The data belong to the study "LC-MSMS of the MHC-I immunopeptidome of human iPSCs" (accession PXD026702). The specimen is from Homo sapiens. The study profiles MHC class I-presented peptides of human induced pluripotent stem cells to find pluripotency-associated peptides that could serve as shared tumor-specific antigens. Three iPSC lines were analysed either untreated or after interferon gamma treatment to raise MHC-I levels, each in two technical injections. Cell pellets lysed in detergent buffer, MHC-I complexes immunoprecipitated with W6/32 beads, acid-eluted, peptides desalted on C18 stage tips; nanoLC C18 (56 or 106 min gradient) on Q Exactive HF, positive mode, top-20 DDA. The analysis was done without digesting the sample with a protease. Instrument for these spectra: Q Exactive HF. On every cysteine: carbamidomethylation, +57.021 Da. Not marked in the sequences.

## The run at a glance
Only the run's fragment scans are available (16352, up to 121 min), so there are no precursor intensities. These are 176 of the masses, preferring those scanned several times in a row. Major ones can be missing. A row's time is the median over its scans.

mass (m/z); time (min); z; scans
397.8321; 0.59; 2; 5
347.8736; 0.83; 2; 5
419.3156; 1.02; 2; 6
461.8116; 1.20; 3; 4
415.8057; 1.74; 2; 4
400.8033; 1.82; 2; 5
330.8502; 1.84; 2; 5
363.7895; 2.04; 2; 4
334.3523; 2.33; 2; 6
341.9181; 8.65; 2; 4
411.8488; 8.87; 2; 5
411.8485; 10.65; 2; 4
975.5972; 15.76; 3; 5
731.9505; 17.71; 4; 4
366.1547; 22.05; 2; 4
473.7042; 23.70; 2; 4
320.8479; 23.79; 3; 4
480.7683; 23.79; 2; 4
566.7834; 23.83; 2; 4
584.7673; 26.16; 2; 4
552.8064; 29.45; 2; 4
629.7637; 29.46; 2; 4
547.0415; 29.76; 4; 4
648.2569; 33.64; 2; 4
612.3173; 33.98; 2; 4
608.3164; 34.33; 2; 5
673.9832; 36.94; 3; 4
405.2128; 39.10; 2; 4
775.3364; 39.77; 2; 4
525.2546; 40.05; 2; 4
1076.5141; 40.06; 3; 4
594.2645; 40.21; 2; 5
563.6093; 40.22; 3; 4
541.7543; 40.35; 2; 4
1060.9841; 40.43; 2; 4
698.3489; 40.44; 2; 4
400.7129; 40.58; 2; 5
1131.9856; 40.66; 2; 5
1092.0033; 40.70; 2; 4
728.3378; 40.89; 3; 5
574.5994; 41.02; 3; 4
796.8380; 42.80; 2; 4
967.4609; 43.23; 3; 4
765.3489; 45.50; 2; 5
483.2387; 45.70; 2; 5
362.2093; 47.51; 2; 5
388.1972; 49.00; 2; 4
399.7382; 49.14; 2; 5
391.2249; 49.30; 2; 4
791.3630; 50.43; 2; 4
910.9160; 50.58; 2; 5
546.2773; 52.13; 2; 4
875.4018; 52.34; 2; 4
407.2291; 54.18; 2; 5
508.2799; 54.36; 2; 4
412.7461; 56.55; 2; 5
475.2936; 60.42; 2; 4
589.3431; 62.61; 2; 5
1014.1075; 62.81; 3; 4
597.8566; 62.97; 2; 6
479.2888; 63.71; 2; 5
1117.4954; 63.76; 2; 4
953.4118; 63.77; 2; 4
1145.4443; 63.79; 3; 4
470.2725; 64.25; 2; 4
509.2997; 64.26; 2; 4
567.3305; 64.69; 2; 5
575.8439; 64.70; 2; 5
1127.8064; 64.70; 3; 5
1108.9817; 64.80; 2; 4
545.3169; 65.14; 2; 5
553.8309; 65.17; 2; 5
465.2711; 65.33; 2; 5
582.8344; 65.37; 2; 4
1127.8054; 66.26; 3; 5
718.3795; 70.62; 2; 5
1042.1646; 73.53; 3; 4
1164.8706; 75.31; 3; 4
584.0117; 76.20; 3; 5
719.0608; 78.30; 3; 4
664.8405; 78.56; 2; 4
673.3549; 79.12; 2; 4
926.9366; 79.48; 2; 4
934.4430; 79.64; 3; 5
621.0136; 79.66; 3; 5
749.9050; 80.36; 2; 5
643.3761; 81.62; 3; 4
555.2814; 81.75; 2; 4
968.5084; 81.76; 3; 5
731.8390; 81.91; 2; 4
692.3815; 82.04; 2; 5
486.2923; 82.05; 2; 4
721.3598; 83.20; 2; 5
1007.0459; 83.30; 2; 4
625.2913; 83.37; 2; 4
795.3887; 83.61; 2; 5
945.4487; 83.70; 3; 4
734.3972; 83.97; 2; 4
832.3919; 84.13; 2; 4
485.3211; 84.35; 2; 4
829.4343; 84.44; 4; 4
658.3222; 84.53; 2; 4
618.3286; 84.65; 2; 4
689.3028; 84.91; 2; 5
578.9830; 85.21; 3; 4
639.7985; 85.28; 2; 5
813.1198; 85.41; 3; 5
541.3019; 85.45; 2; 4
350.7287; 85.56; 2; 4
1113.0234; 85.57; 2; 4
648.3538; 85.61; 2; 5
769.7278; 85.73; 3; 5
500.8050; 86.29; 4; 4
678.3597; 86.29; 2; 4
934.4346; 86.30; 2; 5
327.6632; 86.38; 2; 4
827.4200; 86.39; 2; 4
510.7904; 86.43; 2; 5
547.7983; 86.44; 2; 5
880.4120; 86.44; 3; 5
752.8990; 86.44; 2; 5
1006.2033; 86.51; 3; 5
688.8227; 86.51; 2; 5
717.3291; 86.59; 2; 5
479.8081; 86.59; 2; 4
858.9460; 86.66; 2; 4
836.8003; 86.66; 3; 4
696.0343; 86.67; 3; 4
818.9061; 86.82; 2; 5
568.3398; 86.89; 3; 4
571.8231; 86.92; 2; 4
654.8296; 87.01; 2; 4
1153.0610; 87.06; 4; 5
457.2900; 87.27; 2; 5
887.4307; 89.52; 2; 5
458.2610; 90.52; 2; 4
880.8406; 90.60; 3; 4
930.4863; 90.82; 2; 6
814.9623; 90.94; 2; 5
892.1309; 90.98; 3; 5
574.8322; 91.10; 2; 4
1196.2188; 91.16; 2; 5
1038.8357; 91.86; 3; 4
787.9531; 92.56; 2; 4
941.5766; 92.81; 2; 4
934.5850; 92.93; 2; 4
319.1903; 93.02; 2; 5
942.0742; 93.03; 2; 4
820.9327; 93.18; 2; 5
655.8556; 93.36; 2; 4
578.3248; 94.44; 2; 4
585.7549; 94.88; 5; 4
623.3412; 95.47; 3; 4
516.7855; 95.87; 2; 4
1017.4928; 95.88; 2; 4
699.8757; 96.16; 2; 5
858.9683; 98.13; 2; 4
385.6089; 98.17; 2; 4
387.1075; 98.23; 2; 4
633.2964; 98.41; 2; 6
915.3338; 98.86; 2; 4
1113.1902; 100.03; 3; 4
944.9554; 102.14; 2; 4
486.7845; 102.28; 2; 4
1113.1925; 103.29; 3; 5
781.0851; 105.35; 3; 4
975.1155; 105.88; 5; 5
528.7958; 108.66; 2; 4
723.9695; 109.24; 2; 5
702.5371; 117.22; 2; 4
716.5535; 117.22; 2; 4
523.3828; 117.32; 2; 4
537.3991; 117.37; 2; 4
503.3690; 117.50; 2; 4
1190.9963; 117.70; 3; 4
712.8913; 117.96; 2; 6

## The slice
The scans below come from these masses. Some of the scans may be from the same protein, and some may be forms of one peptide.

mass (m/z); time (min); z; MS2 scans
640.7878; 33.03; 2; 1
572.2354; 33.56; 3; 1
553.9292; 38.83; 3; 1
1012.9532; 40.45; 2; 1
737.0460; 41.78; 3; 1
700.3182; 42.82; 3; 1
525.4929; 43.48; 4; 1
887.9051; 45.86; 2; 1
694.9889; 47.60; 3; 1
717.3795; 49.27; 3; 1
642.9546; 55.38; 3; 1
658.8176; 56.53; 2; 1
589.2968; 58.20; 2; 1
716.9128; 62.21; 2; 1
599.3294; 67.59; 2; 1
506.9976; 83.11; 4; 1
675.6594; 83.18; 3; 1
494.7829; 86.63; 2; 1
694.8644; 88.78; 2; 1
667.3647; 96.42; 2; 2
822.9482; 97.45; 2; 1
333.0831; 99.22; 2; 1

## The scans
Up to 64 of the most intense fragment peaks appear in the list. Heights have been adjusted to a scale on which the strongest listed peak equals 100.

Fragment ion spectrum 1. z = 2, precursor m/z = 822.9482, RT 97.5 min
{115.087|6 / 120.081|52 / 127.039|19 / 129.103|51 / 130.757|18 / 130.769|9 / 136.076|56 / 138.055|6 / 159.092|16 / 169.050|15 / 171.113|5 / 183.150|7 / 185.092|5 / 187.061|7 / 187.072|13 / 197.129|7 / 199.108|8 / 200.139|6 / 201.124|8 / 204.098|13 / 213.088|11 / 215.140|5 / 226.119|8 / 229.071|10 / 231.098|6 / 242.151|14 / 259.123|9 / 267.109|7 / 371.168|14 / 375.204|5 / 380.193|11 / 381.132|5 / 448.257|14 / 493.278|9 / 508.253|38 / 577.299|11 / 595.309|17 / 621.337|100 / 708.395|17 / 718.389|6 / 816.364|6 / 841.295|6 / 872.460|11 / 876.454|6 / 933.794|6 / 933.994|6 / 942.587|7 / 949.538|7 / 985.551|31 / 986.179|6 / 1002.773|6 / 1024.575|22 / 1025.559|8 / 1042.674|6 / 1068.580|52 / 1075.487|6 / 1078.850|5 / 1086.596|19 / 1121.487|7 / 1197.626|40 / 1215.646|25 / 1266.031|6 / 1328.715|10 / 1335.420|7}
Annotated peaks: 204.10 y2 +QG, 1024.58 y10, 267.11 b2 +(ac)-SH, 380.19 b3 +I, 508.25 b4 +Q, 621.34 b5 +I, 718.39 b6 +P, 872.46 b8 +PG, 985.55 b9 +L, 493.28 b9 2+, 1086.60 b10 +T, 1215.65 b11 +E, 1328.72 b12 +L, 187.07 y2-NH3, 1068.58 b10-H2O, 1197.63 b11-H2O, 171.11 int. GL, 197.13 int. LT-H2O, 213.09 int. TE-H2O, 215.14 int. LT, 231.10 int. TE, 242.15 int. IQ, 595.31 int. PPGLTE
Best match: (ac)-SHIQIPPGLTELLQG (0.99)

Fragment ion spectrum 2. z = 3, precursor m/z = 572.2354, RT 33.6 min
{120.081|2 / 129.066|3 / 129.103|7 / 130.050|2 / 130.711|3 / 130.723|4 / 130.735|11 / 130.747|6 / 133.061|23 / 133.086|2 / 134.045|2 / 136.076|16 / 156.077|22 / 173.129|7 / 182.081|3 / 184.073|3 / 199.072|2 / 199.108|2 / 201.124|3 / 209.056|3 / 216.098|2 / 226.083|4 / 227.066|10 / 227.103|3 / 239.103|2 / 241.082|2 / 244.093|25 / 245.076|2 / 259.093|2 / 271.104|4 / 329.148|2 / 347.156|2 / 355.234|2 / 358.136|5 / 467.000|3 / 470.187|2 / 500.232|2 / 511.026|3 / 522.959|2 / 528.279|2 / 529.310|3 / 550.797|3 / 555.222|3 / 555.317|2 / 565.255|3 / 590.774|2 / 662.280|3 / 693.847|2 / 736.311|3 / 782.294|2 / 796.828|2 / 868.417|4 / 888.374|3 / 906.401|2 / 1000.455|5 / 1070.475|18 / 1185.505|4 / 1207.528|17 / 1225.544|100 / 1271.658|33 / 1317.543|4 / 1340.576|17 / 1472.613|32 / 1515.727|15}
Annotated peaks: 156.08 y1 +H, 271.10 y2 +D, 358.14 y3 +S, 500.23 y8 2+, 1225.54 y10 +PE, 1340.58 y11 +D, 736.31 y12 2+ +M, 244.09 b2 +DQ, 1207.53 y10-H2O, 662.28 y11-NH3 2+, 226.08 b2-H2O, 227.07 b2-NH3, 216.10 a2, 173.13 int. IS-CO, 199.11 int. PE-CO, 201.12 int. IS, 227.10 int. PE, 470.19 int. DPEQ
Best match: DQMDPEQDREISDH (0.99)

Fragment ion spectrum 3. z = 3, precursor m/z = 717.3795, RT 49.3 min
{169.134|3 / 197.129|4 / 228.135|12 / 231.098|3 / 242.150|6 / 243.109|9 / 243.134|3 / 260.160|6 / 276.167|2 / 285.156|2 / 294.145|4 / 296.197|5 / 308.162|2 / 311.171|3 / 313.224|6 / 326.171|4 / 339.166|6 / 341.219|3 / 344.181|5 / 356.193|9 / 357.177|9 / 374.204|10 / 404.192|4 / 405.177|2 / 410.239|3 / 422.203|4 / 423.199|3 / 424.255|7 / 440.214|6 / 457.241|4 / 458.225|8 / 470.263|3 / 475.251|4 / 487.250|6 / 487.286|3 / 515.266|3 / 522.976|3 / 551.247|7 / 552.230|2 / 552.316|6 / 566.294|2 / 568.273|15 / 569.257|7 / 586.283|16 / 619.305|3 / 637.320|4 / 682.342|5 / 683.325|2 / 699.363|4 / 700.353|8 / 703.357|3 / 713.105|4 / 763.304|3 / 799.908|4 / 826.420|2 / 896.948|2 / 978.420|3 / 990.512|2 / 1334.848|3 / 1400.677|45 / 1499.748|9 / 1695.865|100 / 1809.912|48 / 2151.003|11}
Annotated peaks: 276.17 y2 +TR, 1400.68 y13, 1499.75 y14 +V, 799.91 y15 2+ +V, 1695.87 y16 +P, 1809.91 y17 +N, 990.51 y19 2+ +GI, 228.14 b3 +VAG, 341.22 b4 +I, 552.32 b6 +NP, 896.95 y17-NH3 2+, 313.22 a4, 169.13 int. PV-CO, 197.13 int. PV, 231.10 int. ET, 242.15 int. AGI, 285.16 int. GIN, 296.20 int. PVV, 311.17 int. NPV, 356.19 int. AGIN, 410.24 int. NPVV, 424.26 int. INPV
Best match: VAGINPVVPGETSAEARPETR (0.90)

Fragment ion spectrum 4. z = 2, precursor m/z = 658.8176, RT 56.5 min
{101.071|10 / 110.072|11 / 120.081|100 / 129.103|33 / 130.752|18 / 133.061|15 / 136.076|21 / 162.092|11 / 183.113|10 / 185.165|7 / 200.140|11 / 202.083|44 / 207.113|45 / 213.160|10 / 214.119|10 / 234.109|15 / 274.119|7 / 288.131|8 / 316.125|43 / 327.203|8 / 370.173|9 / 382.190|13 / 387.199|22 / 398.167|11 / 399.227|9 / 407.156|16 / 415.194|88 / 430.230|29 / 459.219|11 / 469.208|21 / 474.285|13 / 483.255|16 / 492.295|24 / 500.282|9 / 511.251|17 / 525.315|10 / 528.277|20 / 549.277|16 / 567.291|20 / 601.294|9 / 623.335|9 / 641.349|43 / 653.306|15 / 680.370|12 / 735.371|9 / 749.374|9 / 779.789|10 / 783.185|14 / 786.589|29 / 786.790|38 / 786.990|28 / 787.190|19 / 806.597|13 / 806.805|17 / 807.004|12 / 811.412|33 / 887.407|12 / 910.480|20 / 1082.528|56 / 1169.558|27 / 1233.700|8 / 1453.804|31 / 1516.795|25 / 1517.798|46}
Annotated peaks: 133.06 y1 +N, 234.11 y2 +T, 430.23 y4 +PV, 567.29 y5 +H, 680.37 y6 +I, 811.41 y7 +M, 910.48 y8 +V, 1082.53 y10 +GD, 1169.56 y11 +S, 407.16 b4, 887.41 b8, 549.28 y5-H2O, 274.12 b3-H2O, 207.11 a2, 382.19 int. MIH, 110.07 imm(H), 120.08 imm(F)
Best match: FSGDVMIHPVTN (0.99)

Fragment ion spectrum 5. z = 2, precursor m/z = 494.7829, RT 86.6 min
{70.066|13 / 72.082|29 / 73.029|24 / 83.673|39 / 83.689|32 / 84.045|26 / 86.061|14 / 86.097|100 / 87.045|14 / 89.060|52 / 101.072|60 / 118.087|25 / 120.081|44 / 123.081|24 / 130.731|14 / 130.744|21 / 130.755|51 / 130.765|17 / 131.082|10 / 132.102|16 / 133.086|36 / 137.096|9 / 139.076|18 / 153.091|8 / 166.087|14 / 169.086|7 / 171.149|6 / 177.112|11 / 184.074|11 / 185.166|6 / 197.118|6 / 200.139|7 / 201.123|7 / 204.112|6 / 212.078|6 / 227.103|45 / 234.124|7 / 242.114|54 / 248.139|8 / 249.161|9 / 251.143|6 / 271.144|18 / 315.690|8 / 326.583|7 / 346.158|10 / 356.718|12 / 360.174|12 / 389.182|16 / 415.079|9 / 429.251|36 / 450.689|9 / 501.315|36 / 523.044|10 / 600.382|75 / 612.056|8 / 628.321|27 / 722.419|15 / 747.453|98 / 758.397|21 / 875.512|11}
Annotated peaks: 118.09 y1 +V, 501.32 y4 +RNL, 600.38 y5 +V, 747.45 y6 +F, 875.51 y7 +Q, 242.11 b2 +(ac)-AQ, 389.18 b3 +F, 758.40 b6 +VRN, 86.06 a1, 72.08 imm(V), 84.05 imm(Q-NH3), 86.10 imm(L/I), 101.07 imm(Q), 120.08 imm(F)
Best match: (ac)-AQFVRNLV (0.99)

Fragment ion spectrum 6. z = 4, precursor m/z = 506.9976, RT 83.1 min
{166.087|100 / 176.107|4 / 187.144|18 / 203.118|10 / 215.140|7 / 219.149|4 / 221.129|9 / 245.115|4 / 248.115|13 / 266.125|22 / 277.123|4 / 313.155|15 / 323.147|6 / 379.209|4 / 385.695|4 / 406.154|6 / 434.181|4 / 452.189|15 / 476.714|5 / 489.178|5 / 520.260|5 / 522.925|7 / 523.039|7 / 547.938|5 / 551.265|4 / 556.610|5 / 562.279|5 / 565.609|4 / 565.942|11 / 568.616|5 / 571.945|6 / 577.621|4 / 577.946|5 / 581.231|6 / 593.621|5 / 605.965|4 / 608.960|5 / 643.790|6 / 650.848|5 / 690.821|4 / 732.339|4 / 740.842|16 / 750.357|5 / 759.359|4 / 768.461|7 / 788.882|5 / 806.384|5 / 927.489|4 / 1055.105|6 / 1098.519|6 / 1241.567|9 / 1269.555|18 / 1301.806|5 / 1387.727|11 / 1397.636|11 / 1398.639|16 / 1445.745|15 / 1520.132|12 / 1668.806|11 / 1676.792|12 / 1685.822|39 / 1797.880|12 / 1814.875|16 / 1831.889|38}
Annotated peaks: 166.09 y1 +F, 313.16 y2 +F, 650.85 y10 2+, 1387.73 y11 +S, 266.13 b3 +GAH, 323.15 b4 +G, 452.19 b5 +E, 581.23 b6 +E, 476.71 b10 2+, 1269.56 b12 +MW, 1397.64 b13 +K, 806.38 b15 2+ +TL, 248.12 b3-H2O, 434.18 b5-H2O, 740.84 b14-H2O 2+, 187.14 int. TL-CO, 215.14 int. TL, 1398.64 b13 M+1
Best match: GAHGEEGSARMWKTLTFF (0.99)

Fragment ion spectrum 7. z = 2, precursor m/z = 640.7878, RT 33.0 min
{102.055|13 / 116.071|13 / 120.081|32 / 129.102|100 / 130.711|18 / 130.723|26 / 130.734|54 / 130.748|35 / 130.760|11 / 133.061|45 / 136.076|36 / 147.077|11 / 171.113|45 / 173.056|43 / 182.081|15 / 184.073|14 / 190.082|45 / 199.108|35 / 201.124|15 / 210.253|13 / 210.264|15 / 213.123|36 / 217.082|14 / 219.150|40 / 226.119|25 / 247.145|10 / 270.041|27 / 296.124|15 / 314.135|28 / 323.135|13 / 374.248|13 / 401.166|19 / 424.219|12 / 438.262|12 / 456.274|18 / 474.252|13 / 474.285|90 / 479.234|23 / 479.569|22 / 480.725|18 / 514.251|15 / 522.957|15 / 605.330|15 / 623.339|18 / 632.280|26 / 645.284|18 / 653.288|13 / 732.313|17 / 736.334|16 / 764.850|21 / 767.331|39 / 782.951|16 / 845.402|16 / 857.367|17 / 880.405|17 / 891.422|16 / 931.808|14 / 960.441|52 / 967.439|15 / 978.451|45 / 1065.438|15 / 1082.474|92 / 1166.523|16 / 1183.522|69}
Annotated peaks: 133.06 y1 +N, 190.08 y2 +G, 880.41 y8, 967.44 y9 +S, 1082.47 y10 +D, 199.11 b2 +TP, 314.14 b3 +D, 401.17 b4 +S, 514.25 b5 +L, 173.06 y2-NH3, 1065.44 y10-NH3, 296.12 b3-H2O, 171.11 a2, 102.06 imm(E), 136.08 imm(Y)
Best match: TPDSLSPETYGN (0.95)
Looks chimeric with: PTDSLNNDNKY (2+), giving 182.08 y1, 424.22 y3, 653.29 y5, 767.33 y6, 857.37 b8, 1183.52 y10

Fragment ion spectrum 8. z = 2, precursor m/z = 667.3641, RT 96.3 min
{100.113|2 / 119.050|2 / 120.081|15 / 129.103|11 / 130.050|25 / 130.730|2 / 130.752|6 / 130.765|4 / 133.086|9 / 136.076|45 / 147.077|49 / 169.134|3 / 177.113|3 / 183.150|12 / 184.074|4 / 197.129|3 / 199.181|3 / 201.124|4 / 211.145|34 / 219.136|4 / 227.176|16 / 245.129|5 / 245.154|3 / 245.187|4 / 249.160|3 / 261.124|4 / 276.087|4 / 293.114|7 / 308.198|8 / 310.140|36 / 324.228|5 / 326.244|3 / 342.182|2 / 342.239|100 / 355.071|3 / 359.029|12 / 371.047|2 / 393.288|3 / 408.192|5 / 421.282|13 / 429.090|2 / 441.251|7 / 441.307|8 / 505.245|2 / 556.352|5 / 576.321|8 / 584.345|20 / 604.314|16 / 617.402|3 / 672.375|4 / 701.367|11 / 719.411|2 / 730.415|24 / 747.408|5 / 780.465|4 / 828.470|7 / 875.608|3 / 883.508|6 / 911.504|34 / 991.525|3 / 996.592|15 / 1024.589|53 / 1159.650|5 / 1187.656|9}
Annotated peaks: 147.08 y1 +Q, 310.14 y2 +Y, 730.42 y6, 261.12 b2 +YP, 408.19 b3 +F, 505.25 b4 +P, 604.31 b5 +V, 701.37 b6 +P, 911.50 b8 +PL, 1024.59 b9 +L, 1187.66 b10 +Y, 130.05 y1-NH3, 293.11 y2-NH3, 576.32 a5, 883.51 a8, 996.59 a9, 1159.65 a10, 169.13 int. PV-CO, 183.15 int. PL-CO, 197.13 int. PV, 199.18 int. LL-CO, 211.15 int. PL, 227.18 int. LL, 245.13 int. PF, 308.20 int. PPL, 324.23 int. PLL, 342.18 int. PFP, 421.28 int. PPLL, 441.25 int. PFPV, 584.35 int. PPLLY, 617.40 int. PVPPLL, 120.08 imm(F), 136.08 imm(Y)
Best match: YPFPVPPLLYQ (0.99)

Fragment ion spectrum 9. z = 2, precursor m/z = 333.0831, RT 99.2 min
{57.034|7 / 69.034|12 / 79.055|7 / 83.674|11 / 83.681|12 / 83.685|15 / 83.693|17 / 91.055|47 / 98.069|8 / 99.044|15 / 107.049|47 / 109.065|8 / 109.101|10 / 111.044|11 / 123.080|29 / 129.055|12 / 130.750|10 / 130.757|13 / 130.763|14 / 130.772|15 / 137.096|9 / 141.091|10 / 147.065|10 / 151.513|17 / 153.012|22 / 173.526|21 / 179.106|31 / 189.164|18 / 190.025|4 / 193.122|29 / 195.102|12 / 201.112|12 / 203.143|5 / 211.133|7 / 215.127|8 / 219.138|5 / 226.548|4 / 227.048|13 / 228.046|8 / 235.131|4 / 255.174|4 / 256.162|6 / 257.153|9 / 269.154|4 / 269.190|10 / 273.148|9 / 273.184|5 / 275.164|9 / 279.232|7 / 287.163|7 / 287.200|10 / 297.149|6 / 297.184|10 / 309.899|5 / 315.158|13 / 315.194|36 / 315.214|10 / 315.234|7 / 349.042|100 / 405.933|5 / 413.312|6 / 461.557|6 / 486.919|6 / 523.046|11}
Annotated peaks: none
Best match: no peptide assigned

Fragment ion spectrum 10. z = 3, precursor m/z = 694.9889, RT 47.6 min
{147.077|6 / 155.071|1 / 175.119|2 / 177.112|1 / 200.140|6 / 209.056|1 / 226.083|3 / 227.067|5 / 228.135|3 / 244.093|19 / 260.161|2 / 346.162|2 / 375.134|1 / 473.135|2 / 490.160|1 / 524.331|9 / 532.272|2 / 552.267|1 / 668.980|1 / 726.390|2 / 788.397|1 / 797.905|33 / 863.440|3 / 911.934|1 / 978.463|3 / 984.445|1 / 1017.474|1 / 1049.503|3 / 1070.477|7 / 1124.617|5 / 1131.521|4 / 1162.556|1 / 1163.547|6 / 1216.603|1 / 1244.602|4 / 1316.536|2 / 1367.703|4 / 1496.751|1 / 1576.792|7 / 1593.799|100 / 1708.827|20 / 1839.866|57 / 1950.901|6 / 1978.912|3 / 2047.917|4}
Compared with scan 2, this peptide measures about 368.26 Da heavier. Shared peaks include that scan's b2. Shifted by that mass: that scan's y1 to 524.33 (y4 here), y3 to 726.39 (y6 here), y10 to 1593.80 (y13 here), y11 to 1708.83 (y14 here).
Annotated peaks: 175.12 y1 +R, 524.33 y4 +HVL, 726.39 y6 +SD, 1124.62 y9 +REI, 1367.70 y11 +QD, 1496.75 y12 +E, 1593.80 y13 +P, 1708.83 y14 +D, 1839.87 y15 +M, 244.09 b2 +DQ, 375.13 b3 +M, 490.16 b4 +D, 788.40 y13-H2O 2+, 1950.90 y16-NH3, 226.08 b2-H2O, 227.07 b2-NH3, 473.14 b4-NH3
Best match: DQMDPEQDREISDHVLR (0.99)

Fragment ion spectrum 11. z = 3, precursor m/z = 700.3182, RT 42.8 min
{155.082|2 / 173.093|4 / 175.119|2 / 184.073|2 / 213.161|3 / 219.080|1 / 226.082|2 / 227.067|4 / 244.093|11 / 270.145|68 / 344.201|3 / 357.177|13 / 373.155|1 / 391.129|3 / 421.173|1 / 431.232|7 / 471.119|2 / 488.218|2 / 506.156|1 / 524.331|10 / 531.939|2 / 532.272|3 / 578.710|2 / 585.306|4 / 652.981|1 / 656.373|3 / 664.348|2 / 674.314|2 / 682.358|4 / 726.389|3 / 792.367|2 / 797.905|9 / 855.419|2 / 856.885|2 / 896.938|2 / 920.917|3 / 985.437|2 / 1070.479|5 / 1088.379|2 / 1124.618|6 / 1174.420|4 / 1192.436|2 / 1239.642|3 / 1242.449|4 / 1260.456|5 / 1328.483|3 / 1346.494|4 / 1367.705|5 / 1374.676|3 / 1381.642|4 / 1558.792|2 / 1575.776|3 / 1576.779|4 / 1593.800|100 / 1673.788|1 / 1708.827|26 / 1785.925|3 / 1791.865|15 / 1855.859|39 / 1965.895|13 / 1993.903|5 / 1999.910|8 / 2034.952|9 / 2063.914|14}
Against scan 10, the neutral mass is about 15.99 Da heavier. Shared peaks include that scan's b2, y1, y4, y6, y9, y11, y13 and y14. Shifted by that mass: that scan's b3 to 391.13, b4 to 506.16, y15 to 1855.86.
Annotated peaks: 175.12 y1 +R, 524.33 y4 +HVL, 726.39 y6 +SD, 1124.62 y9 +REI, 1239.64 y10 +D, 1367.71 y11 +Q, 1593.80 y13 +PE, 1708.83 y14 +D, 1855.86 y15 +M(ox), 244.09 b2 +DQ, 391.13 b3 +M(ox), 506.16 b4 +D, 1575.78 y13-H2O, 1576.78 y13-NH3, 1791.87 y15-CH4SO, 1965.90 y16-H2O, 226.08 b2-H2O, 227.07 b2-NH3, 213.16 int. VL
Best match: DQM(ox)DPEQDREISDHVLR (0.99)

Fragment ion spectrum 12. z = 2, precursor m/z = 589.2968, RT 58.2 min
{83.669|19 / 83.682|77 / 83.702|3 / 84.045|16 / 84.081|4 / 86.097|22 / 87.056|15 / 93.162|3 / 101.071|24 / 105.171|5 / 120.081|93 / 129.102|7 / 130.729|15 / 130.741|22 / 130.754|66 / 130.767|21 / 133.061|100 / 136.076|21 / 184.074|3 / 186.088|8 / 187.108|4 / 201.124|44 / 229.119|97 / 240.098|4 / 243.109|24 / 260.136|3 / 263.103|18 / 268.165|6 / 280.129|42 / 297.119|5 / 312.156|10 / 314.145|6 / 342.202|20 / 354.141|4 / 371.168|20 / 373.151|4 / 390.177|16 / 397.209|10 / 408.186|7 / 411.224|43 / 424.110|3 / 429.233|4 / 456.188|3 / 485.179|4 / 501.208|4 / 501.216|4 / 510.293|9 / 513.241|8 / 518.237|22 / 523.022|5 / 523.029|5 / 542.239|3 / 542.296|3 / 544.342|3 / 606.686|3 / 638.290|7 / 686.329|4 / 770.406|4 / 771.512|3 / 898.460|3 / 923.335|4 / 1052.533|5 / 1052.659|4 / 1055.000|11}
Annotated peaks: 133.06 y1 +N, 280.13 y2 +F, 408.19 y3 +Q, 229.12 b2 +VE, 342.20 b3 +L, 429.23 b4 +S, 770.41 b8, 898.46 b9 +Q, 263.10 y2-NH3, 390.18 y3-H2O, 518.24 y4-H2O, 411.22 b4-H2O, 510.29 b5-H2O, 201.12 a2, 186.09 int. GQ, 187.11 int. SV, 243.11 int. GGQ, 314.15 int. GQQ, 371.17 int. GGQQ, 84.05 imm(E-H2O), 86.10 imm(L/I), 87.06 imm(N), 101.07 imm(Q), 120.08 imm(F)
Best match: VELSVGGQQFN (0.99)

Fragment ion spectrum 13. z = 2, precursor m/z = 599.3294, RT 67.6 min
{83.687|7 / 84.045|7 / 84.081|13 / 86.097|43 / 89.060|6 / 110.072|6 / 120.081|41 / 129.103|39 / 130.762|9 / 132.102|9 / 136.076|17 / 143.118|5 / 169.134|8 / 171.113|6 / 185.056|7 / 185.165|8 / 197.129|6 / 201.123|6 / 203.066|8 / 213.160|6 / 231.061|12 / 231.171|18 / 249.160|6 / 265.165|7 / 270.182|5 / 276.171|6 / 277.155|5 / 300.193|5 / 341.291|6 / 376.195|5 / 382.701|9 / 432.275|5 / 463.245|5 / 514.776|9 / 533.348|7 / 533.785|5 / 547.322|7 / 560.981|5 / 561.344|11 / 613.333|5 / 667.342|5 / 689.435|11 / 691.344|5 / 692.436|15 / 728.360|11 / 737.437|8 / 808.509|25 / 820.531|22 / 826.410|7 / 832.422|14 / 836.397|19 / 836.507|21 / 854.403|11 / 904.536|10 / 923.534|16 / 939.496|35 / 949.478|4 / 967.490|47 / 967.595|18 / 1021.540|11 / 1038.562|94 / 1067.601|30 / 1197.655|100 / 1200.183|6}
Annotated peaks: 132.10 y1 +L, 231.17 y2 +V, 692.44 y6, 820.53 y7 +K, 967.60 y8 +F, 231.06 b2 +DD, 691.34 b6, 854.40 b7 +Y, 967.49 b8 +L, 533.79 b9 2+ +V, 213.16 y2-H2O, 836.40 b7-H2O, 949.48 b8-H2O, 203.07 a2, 826.41 a7, 939.50 a8, 1197.66 p, 84.08 imm(K-NH3), 86.10 imm(L/I), 120.08 imm(F), 136.08 imm(Y)
Best match: DDFKGKYLVL (0.99)

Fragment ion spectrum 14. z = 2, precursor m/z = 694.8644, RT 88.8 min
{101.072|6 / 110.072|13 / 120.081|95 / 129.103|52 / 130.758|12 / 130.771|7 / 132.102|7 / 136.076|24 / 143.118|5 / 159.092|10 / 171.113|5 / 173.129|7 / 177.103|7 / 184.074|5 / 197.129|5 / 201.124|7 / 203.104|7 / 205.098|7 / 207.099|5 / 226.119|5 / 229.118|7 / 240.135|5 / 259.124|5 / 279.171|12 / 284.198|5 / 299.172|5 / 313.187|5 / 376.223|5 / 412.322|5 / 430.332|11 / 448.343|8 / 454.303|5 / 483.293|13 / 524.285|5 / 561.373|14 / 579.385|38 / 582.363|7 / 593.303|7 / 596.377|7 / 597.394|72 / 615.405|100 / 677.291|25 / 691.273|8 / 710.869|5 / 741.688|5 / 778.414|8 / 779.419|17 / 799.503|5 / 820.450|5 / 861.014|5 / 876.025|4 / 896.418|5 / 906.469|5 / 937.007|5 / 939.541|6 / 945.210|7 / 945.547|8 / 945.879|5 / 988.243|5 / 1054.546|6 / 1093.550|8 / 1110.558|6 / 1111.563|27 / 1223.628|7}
Annotated peaks: 132.10 y1 +L, 279.17 y2 +F, 778.41 y7, 171.11 b2 +AV, 524.29 b6, 906.47 b10, 1110.56 b12 +FG, 593.30 b7-H2O, 143.12 a2, 101.07 imm(Q), 120.08 imm(F)
Best match: AVGPAQSPPTFGFL (0.90)

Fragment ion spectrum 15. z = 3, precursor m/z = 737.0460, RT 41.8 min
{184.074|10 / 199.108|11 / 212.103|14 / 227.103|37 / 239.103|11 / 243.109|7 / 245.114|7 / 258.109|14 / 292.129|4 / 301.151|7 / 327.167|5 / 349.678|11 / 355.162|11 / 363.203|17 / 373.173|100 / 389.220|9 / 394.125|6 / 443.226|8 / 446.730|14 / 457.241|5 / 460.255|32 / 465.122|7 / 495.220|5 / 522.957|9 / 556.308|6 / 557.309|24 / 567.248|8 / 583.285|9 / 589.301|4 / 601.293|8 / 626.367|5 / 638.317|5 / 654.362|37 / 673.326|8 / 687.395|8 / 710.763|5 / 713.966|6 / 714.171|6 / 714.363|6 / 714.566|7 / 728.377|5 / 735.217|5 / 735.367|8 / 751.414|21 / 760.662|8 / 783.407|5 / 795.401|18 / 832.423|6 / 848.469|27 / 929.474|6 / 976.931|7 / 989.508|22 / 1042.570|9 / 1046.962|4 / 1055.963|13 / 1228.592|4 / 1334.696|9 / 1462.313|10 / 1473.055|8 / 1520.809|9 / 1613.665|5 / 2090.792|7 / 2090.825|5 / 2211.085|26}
Annotated peaks: 373.17 y3 +PEQ, 638.32 y6 +PPA, 735.37 y7 +P, 832.42 y8 +P, 929.47 y9 +P, 301.15 b3 +QAT, 601.29 b6 +QTA, 795.40 b8 +PP, 989.51 b10 +PP, 258.11 y2-H2O, 355.16 y3-H2O, 583.29 b6-H2O, 363.20 int. APPP, 389.22 int. PPPP, 460.26 int. PPPPA, 557.31 int. PPPPPA, 589.30 int. PPPAPE
Best match: QATQTAPPPPPPPPPPPPAPEQ (0.90)

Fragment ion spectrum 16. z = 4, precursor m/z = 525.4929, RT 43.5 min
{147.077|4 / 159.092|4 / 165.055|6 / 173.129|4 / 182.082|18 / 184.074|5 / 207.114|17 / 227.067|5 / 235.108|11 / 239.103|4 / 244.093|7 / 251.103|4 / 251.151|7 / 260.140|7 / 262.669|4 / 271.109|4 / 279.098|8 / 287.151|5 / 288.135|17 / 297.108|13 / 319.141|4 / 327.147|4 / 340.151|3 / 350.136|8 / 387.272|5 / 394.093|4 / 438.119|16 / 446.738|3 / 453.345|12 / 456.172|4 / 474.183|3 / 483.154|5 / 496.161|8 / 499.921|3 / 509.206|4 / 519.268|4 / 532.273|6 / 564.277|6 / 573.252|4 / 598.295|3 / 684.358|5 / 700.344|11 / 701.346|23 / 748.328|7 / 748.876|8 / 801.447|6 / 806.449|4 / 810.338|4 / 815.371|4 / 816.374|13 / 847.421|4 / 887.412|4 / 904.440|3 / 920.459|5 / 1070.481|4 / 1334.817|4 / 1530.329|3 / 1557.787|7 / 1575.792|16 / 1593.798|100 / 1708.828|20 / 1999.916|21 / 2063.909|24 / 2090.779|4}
Same neutral mass as scan 11, in a different charge state. Recurring here: that scan's b2, y13 and y14.
Annotated peaks: 387.27 y3 +VLR, 262.67 y4 2+ +H, 684.36 y11 2+, 748.88 y12 2+ +E, 1593.80 y13 +P, 1708.83 y14 +D, 244.09 b2 +DQ, 1575.79 y13-H2O, 227.07 b2-NH3
Best match: DQM(ox)DPEQDREISDHVLR (0.90)

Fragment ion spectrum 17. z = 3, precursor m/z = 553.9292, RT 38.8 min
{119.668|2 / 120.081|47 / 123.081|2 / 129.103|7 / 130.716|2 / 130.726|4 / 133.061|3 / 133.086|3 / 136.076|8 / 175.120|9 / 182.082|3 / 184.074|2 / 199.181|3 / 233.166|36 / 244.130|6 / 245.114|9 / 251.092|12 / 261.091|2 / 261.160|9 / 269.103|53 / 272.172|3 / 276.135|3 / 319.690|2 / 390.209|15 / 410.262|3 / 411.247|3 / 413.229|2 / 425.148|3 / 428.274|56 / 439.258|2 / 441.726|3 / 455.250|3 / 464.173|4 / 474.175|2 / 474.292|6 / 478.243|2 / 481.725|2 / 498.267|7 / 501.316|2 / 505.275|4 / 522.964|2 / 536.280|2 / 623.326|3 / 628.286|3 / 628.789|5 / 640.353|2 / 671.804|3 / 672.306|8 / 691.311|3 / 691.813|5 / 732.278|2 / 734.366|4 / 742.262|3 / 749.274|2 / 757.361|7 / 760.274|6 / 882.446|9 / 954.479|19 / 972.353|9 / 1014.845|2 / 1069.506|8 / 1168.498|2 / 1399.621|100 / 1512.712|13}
Annotated peaks: 175.12 y1 +R, 428.27 y3 +PR, 640.35 y5 +PD, 954.48 y9, 1069.51 y10 +D, 628.29 y12 2+ +GE, 671.80 y13 2+ +S, 1399.62 y14 +G, 1512.71 y15 +L, 261.16 b2 +FL, 410.26 y3-H2O, 411.25 y3-NH3, 623.33 y5-NH3, 691.31 y14-H2O 2+, 233.17 a2, 120.08 imm(F)
Best match: FLGSGEDGEGAPDPRR (0.99)

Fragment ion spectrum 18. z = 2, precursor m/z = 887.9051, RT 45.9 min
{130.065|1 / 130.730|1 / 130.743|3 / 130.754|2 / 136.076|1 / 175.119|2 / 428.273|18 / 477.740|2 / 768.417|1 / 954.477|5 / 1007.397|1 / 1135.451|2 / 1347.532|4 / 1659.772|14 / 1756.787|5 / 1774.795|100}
Relative to scan 17, this peptide measures about 115.03 Da heavier. Recurring here: that scan's y1, y3 and y9.
Annotated peaks: 175.12 y1 +R, 428.27 y3 +PR, 768.42 y7, 954.48 y9 +GE, 477.74 y9 2+, 1659.77 y16, 1007.40 b10, 1135.45 b12 +GA, 1347.53 b14 +PD, 1774.80 p
Best match: DFLGSGEDGEGAPDPRR (0.90)

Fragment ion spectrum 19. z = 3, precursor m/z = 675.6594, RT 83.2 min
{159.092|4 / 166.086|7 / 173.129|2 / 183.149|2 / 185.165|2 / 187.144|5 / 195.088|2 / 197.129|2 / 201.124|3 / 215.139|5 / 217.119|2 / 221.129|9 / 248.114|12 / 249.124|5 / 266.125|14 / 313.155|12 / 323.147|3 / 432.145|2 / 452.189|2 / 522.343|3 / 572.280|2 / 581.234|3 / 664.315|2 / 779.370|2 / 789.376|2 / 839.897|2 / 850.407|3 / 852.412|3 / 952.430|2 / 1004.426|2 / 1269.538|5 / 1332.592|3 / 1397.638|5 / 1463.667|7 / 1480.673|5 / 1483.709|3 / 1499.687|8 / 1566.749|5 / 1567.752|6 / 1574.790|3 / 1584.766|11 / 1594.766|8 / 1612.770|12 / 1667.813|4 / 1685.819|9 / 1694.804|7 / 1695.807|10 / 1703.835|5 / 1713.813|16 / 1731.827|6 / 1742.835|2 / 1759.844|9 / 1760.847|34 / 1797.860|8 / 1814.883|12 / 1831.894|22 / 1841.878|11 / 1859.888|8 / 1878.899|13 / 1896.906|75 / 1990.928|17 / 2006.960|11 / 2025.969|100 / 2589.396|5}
The same neutral mass as scan 6, in a different charge state and at about the same time. Recurring here: scan 6's b3, b4, b5, b6, b12, b13, y1 and y2.
Annotated peaks: 166.09 y1 +F, 313.16 y2 +F, 1759.84 y15, 1896.91 y16 +H, 266.13 b3 +GAH, 323.15 b4 +G, 452.19 b5 +E, 581.23 b6 +E, 952.43 b10, 1269.54 b12 +MW, 1397.64 b13 +K, 1859.89 b17, 1742.84 y15-NH3, 1878.90 y16-H2O, 248.11 b3-H2O, 1480.67 b14-H2O, 1694.80 b16-H2O, 1695.81 b16-NH3, 1841.88 b17-H2O, 1831.89 a17, 159.09 imm(W)
Best match: GAHGEEGSARMWKTLTFF (0.99)

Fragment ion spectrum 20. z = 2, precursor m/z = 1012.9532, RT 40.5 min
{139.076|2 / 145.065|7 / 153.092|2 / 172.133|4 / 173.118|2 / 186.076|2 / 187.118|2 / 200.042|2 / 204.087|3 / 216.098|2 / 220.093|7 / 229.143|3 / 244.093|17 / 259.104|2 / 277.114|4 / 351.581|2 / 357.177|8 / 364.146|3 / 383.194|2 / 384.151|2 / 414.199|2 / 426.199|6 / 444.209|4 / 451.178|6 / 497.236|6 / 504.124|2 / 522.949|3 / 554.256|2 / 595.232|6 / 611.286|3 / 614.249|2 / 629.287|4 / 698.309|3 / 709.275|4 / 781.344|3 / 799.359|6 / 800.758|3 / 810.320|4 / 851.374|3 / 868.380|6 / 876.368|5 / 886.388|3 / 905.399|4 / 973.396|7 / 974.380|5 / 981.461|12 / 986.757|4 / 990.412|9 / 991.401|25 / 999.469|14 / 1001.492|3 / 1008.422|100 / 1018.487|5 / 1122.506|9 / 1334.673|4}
Annotated peaks: 220.09 y2 +SN, 277.11 y3 +G, 364.15 y4 +S, 451.18 y5 +S, 595.23 y7 +GS, 709.28 y8 +N, 810.32 y9 +T, 1008.42 y11 +PT, 244.09 b2 +DQ, 357.18 b3 +L, 444.21 b4 +S, 629.29 b7 +AGG, 259.10 y3-H2O, 990.41 y11-H2O, 991.40 y11-NH3, 426.20 b4-H2O, 497.24 b5-H2O, 554.26 b6-H2O, 698.31 b8-H2O, 799.36 b9-H2O, 886.39 b10-H2O, 999.47 b11-H2O, 216.10 a2, 414.20 int. PTTN
Best match: DQLSAGGSTSLPTTNGSSSGSN (0.99)

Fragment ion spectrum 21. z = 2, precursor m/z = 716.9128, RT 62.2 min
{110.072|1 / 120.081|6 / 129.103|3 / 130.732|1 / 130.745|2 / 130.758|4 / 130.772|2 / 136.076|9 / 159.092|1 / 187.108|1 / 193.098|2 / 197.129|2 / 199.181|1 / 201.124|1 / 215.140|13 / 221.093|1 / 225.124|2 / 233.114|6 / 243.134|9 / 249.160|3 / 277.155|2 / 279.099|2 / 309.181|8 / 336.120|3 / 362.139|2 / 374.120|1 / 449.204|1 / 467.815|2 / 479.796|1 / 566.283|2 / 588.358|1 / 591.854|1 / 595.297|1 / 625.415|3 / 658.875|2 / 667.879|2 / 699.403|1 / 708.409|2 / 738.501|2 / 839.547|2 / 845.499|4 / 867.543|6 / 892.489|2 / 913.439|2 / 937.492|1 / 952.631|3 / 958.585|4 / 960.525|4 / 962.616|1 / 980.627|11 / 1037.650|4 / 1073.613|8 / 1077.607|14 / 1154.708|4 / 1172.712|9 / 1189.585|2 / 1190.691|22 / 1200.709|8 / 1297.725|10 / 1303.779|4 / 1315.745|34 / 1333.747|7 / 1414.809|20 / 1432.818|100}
Annotated peaks: 233.11 y2 +DV, 566.28 y5 +IGY, 892.49 y8 +RGI, 1077.61 y10 +GK, 1190.69 y11 +I, 1303.78 y12 +I, 243.13 b2 +EI, 867.54 b8, 980.63 b9 +I, 1037.65 b10 +G, 1200.71 b11 +Y, 1315.75 b12 +D, 225.12 b2-H2O, 962.62 b9-H2O, 591.85 b11-H2O 2+, 1297.73 b12-H2O, 215.14 a2, 839.55 a8, 952.63 a9, 1172.71 a11, 1432.82 p, 193.10 int. GY-CO, 221.09 int. GY, 279.10 int. YD, 336.12 int. GYD, 449.20 int. IGYD, 136.08 imm(Y)
Best match: EIIGKRGIIGYDV (0.99)

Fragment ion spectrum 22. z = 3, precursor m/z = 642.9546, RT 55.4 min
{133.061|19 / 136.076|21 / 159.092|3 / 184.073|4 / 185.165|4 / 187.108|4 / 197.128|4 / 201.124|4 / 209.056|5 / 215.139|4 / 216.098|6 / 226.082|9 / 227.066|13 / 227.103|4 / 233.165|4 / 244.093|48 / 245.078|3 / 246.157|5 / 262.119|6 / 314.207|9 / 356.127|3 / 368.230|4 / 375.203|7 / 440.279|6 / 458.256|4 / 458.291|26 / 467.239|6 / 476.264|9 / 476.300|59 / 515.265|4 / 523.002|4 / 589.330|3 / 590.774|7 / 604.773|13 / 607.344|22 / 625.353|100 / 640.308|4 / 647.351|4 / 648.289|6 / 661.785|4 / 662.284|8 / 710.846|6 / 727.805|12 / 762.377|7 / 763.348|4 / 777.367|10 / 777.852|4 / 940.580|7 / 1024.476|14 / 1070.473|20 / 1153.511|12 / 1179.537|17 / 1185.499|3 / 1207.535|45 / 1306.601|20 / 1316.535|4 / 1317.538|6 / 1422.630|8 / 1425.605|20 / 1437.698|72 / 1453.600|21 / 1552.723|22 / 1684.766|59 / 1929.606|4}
Relative to scan 10, this peptide measures about 156.10 Da lighter. Recurring here: scan 10's b2. Shifted by that mass: scan 10's y4 to 368.23 (y3 here), y13 to 1437.70 (y12 here), y14 to 1552.72 (y13 here).
Annotated peaks: 368.23 y3 +HVL, 1437.70 y12, 1552.72 y13 +D, 244.09 b2 +DQ, 710.85 y12-NH3 2+, 226.08 b2-H2O, 227.07 b2-NH3, 216.10 a2
Best match: DQMDPEQDREISDHVL (0.90)

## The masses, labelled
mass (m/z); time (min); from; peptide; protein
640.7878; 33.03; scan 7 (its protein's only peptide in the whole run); TPDSLSPETYGN; HOOK2 (rests on one peptide)
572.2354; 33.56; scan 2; DQMDPEQDREISDH; MCM3
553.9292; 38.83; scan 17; FLGSGEDGEGAPDPRR; STRN4
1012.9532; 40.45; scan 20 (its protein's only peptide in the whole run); DQLSAGGSTSLPTTNGSSSGSN; PIAS1 (rests on one peptide)
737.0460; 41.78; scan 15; QATQTAPPPPPPPPPPPPAPEQ; BAG6
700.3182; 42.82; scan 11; DQM(ox)DPEQDREISDHVLR; MCM3
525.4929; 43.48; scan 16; DQM(ox)DPEQDREISDHVLR; MCM3
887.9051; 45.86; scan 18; DFLGSGEDGEGAPDPRR; STRN4
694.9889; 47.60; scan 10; DQMDPEQDREISDHVLR; MCM3
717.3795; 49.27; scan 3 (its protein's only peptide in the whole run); VAGINPVVPGETSAEARPETR; ATG2A (rests on one peptide)
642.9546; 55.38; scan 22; DQMDPEQDREISDHVL; MCM3
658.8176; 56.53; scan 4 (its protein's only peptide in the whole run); FSGDVMIHPVTN; BOP1 (rests on one peptide)
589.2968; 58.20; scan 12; VELSVGGQQFN; STAU1
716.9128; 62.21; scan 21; EIIGKRGIIGYDV; ATP5MG
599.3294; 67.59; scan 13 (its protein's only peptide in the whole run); DDFKGKYLVL; PRDX3 (rests on one peptide)
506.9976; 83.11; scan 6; GAHGEEGSARMWKTLTFF; COX6A1
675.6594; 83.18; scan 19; GAHGEEGSARMWKTLTFF; COX6A1
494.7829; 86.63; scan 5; (ac)-AQFVRNLV; ATP5MG
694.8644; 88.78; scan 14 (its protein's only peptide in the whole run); AVGPAQSPPTFGFL; HDHD5 (rests on one peptide)
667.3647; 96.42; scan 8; YPFPVPPLLYQ; STAU1
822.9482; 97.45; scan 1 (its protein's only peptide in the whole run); (ac)-SHIQIPPGLTELLQG; PRKAR2A (rests on one peptide)
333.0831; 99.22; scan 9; unknown; -

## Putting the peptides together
- Scans 2, 10, 11, 16 and 22: 3 peptides of DNA replication licensing factor MCM3 (MCM3, P25205). These scans cover residues 487-503 of its 808 residues.
- Scans 5 and 21: 2 peptides of ATP synthase F(0) complex subunit g, mitochondrial (ATP5MG, O75964). These scans cover residues 2-9 and 91-103 of its 103 residues.
- Scans 8 and 12: 2 peptides of Double-stranded RNA-binding protein Staufen homolog 1 (STAU1, O95793). These scans cover residues 118-139 of its 577 residues.
- Scans 17 and 18: 2 peptides of Striatin-4 (STRN4, Q9NRL3). These scans cover residues 320-336 of its 753 residues.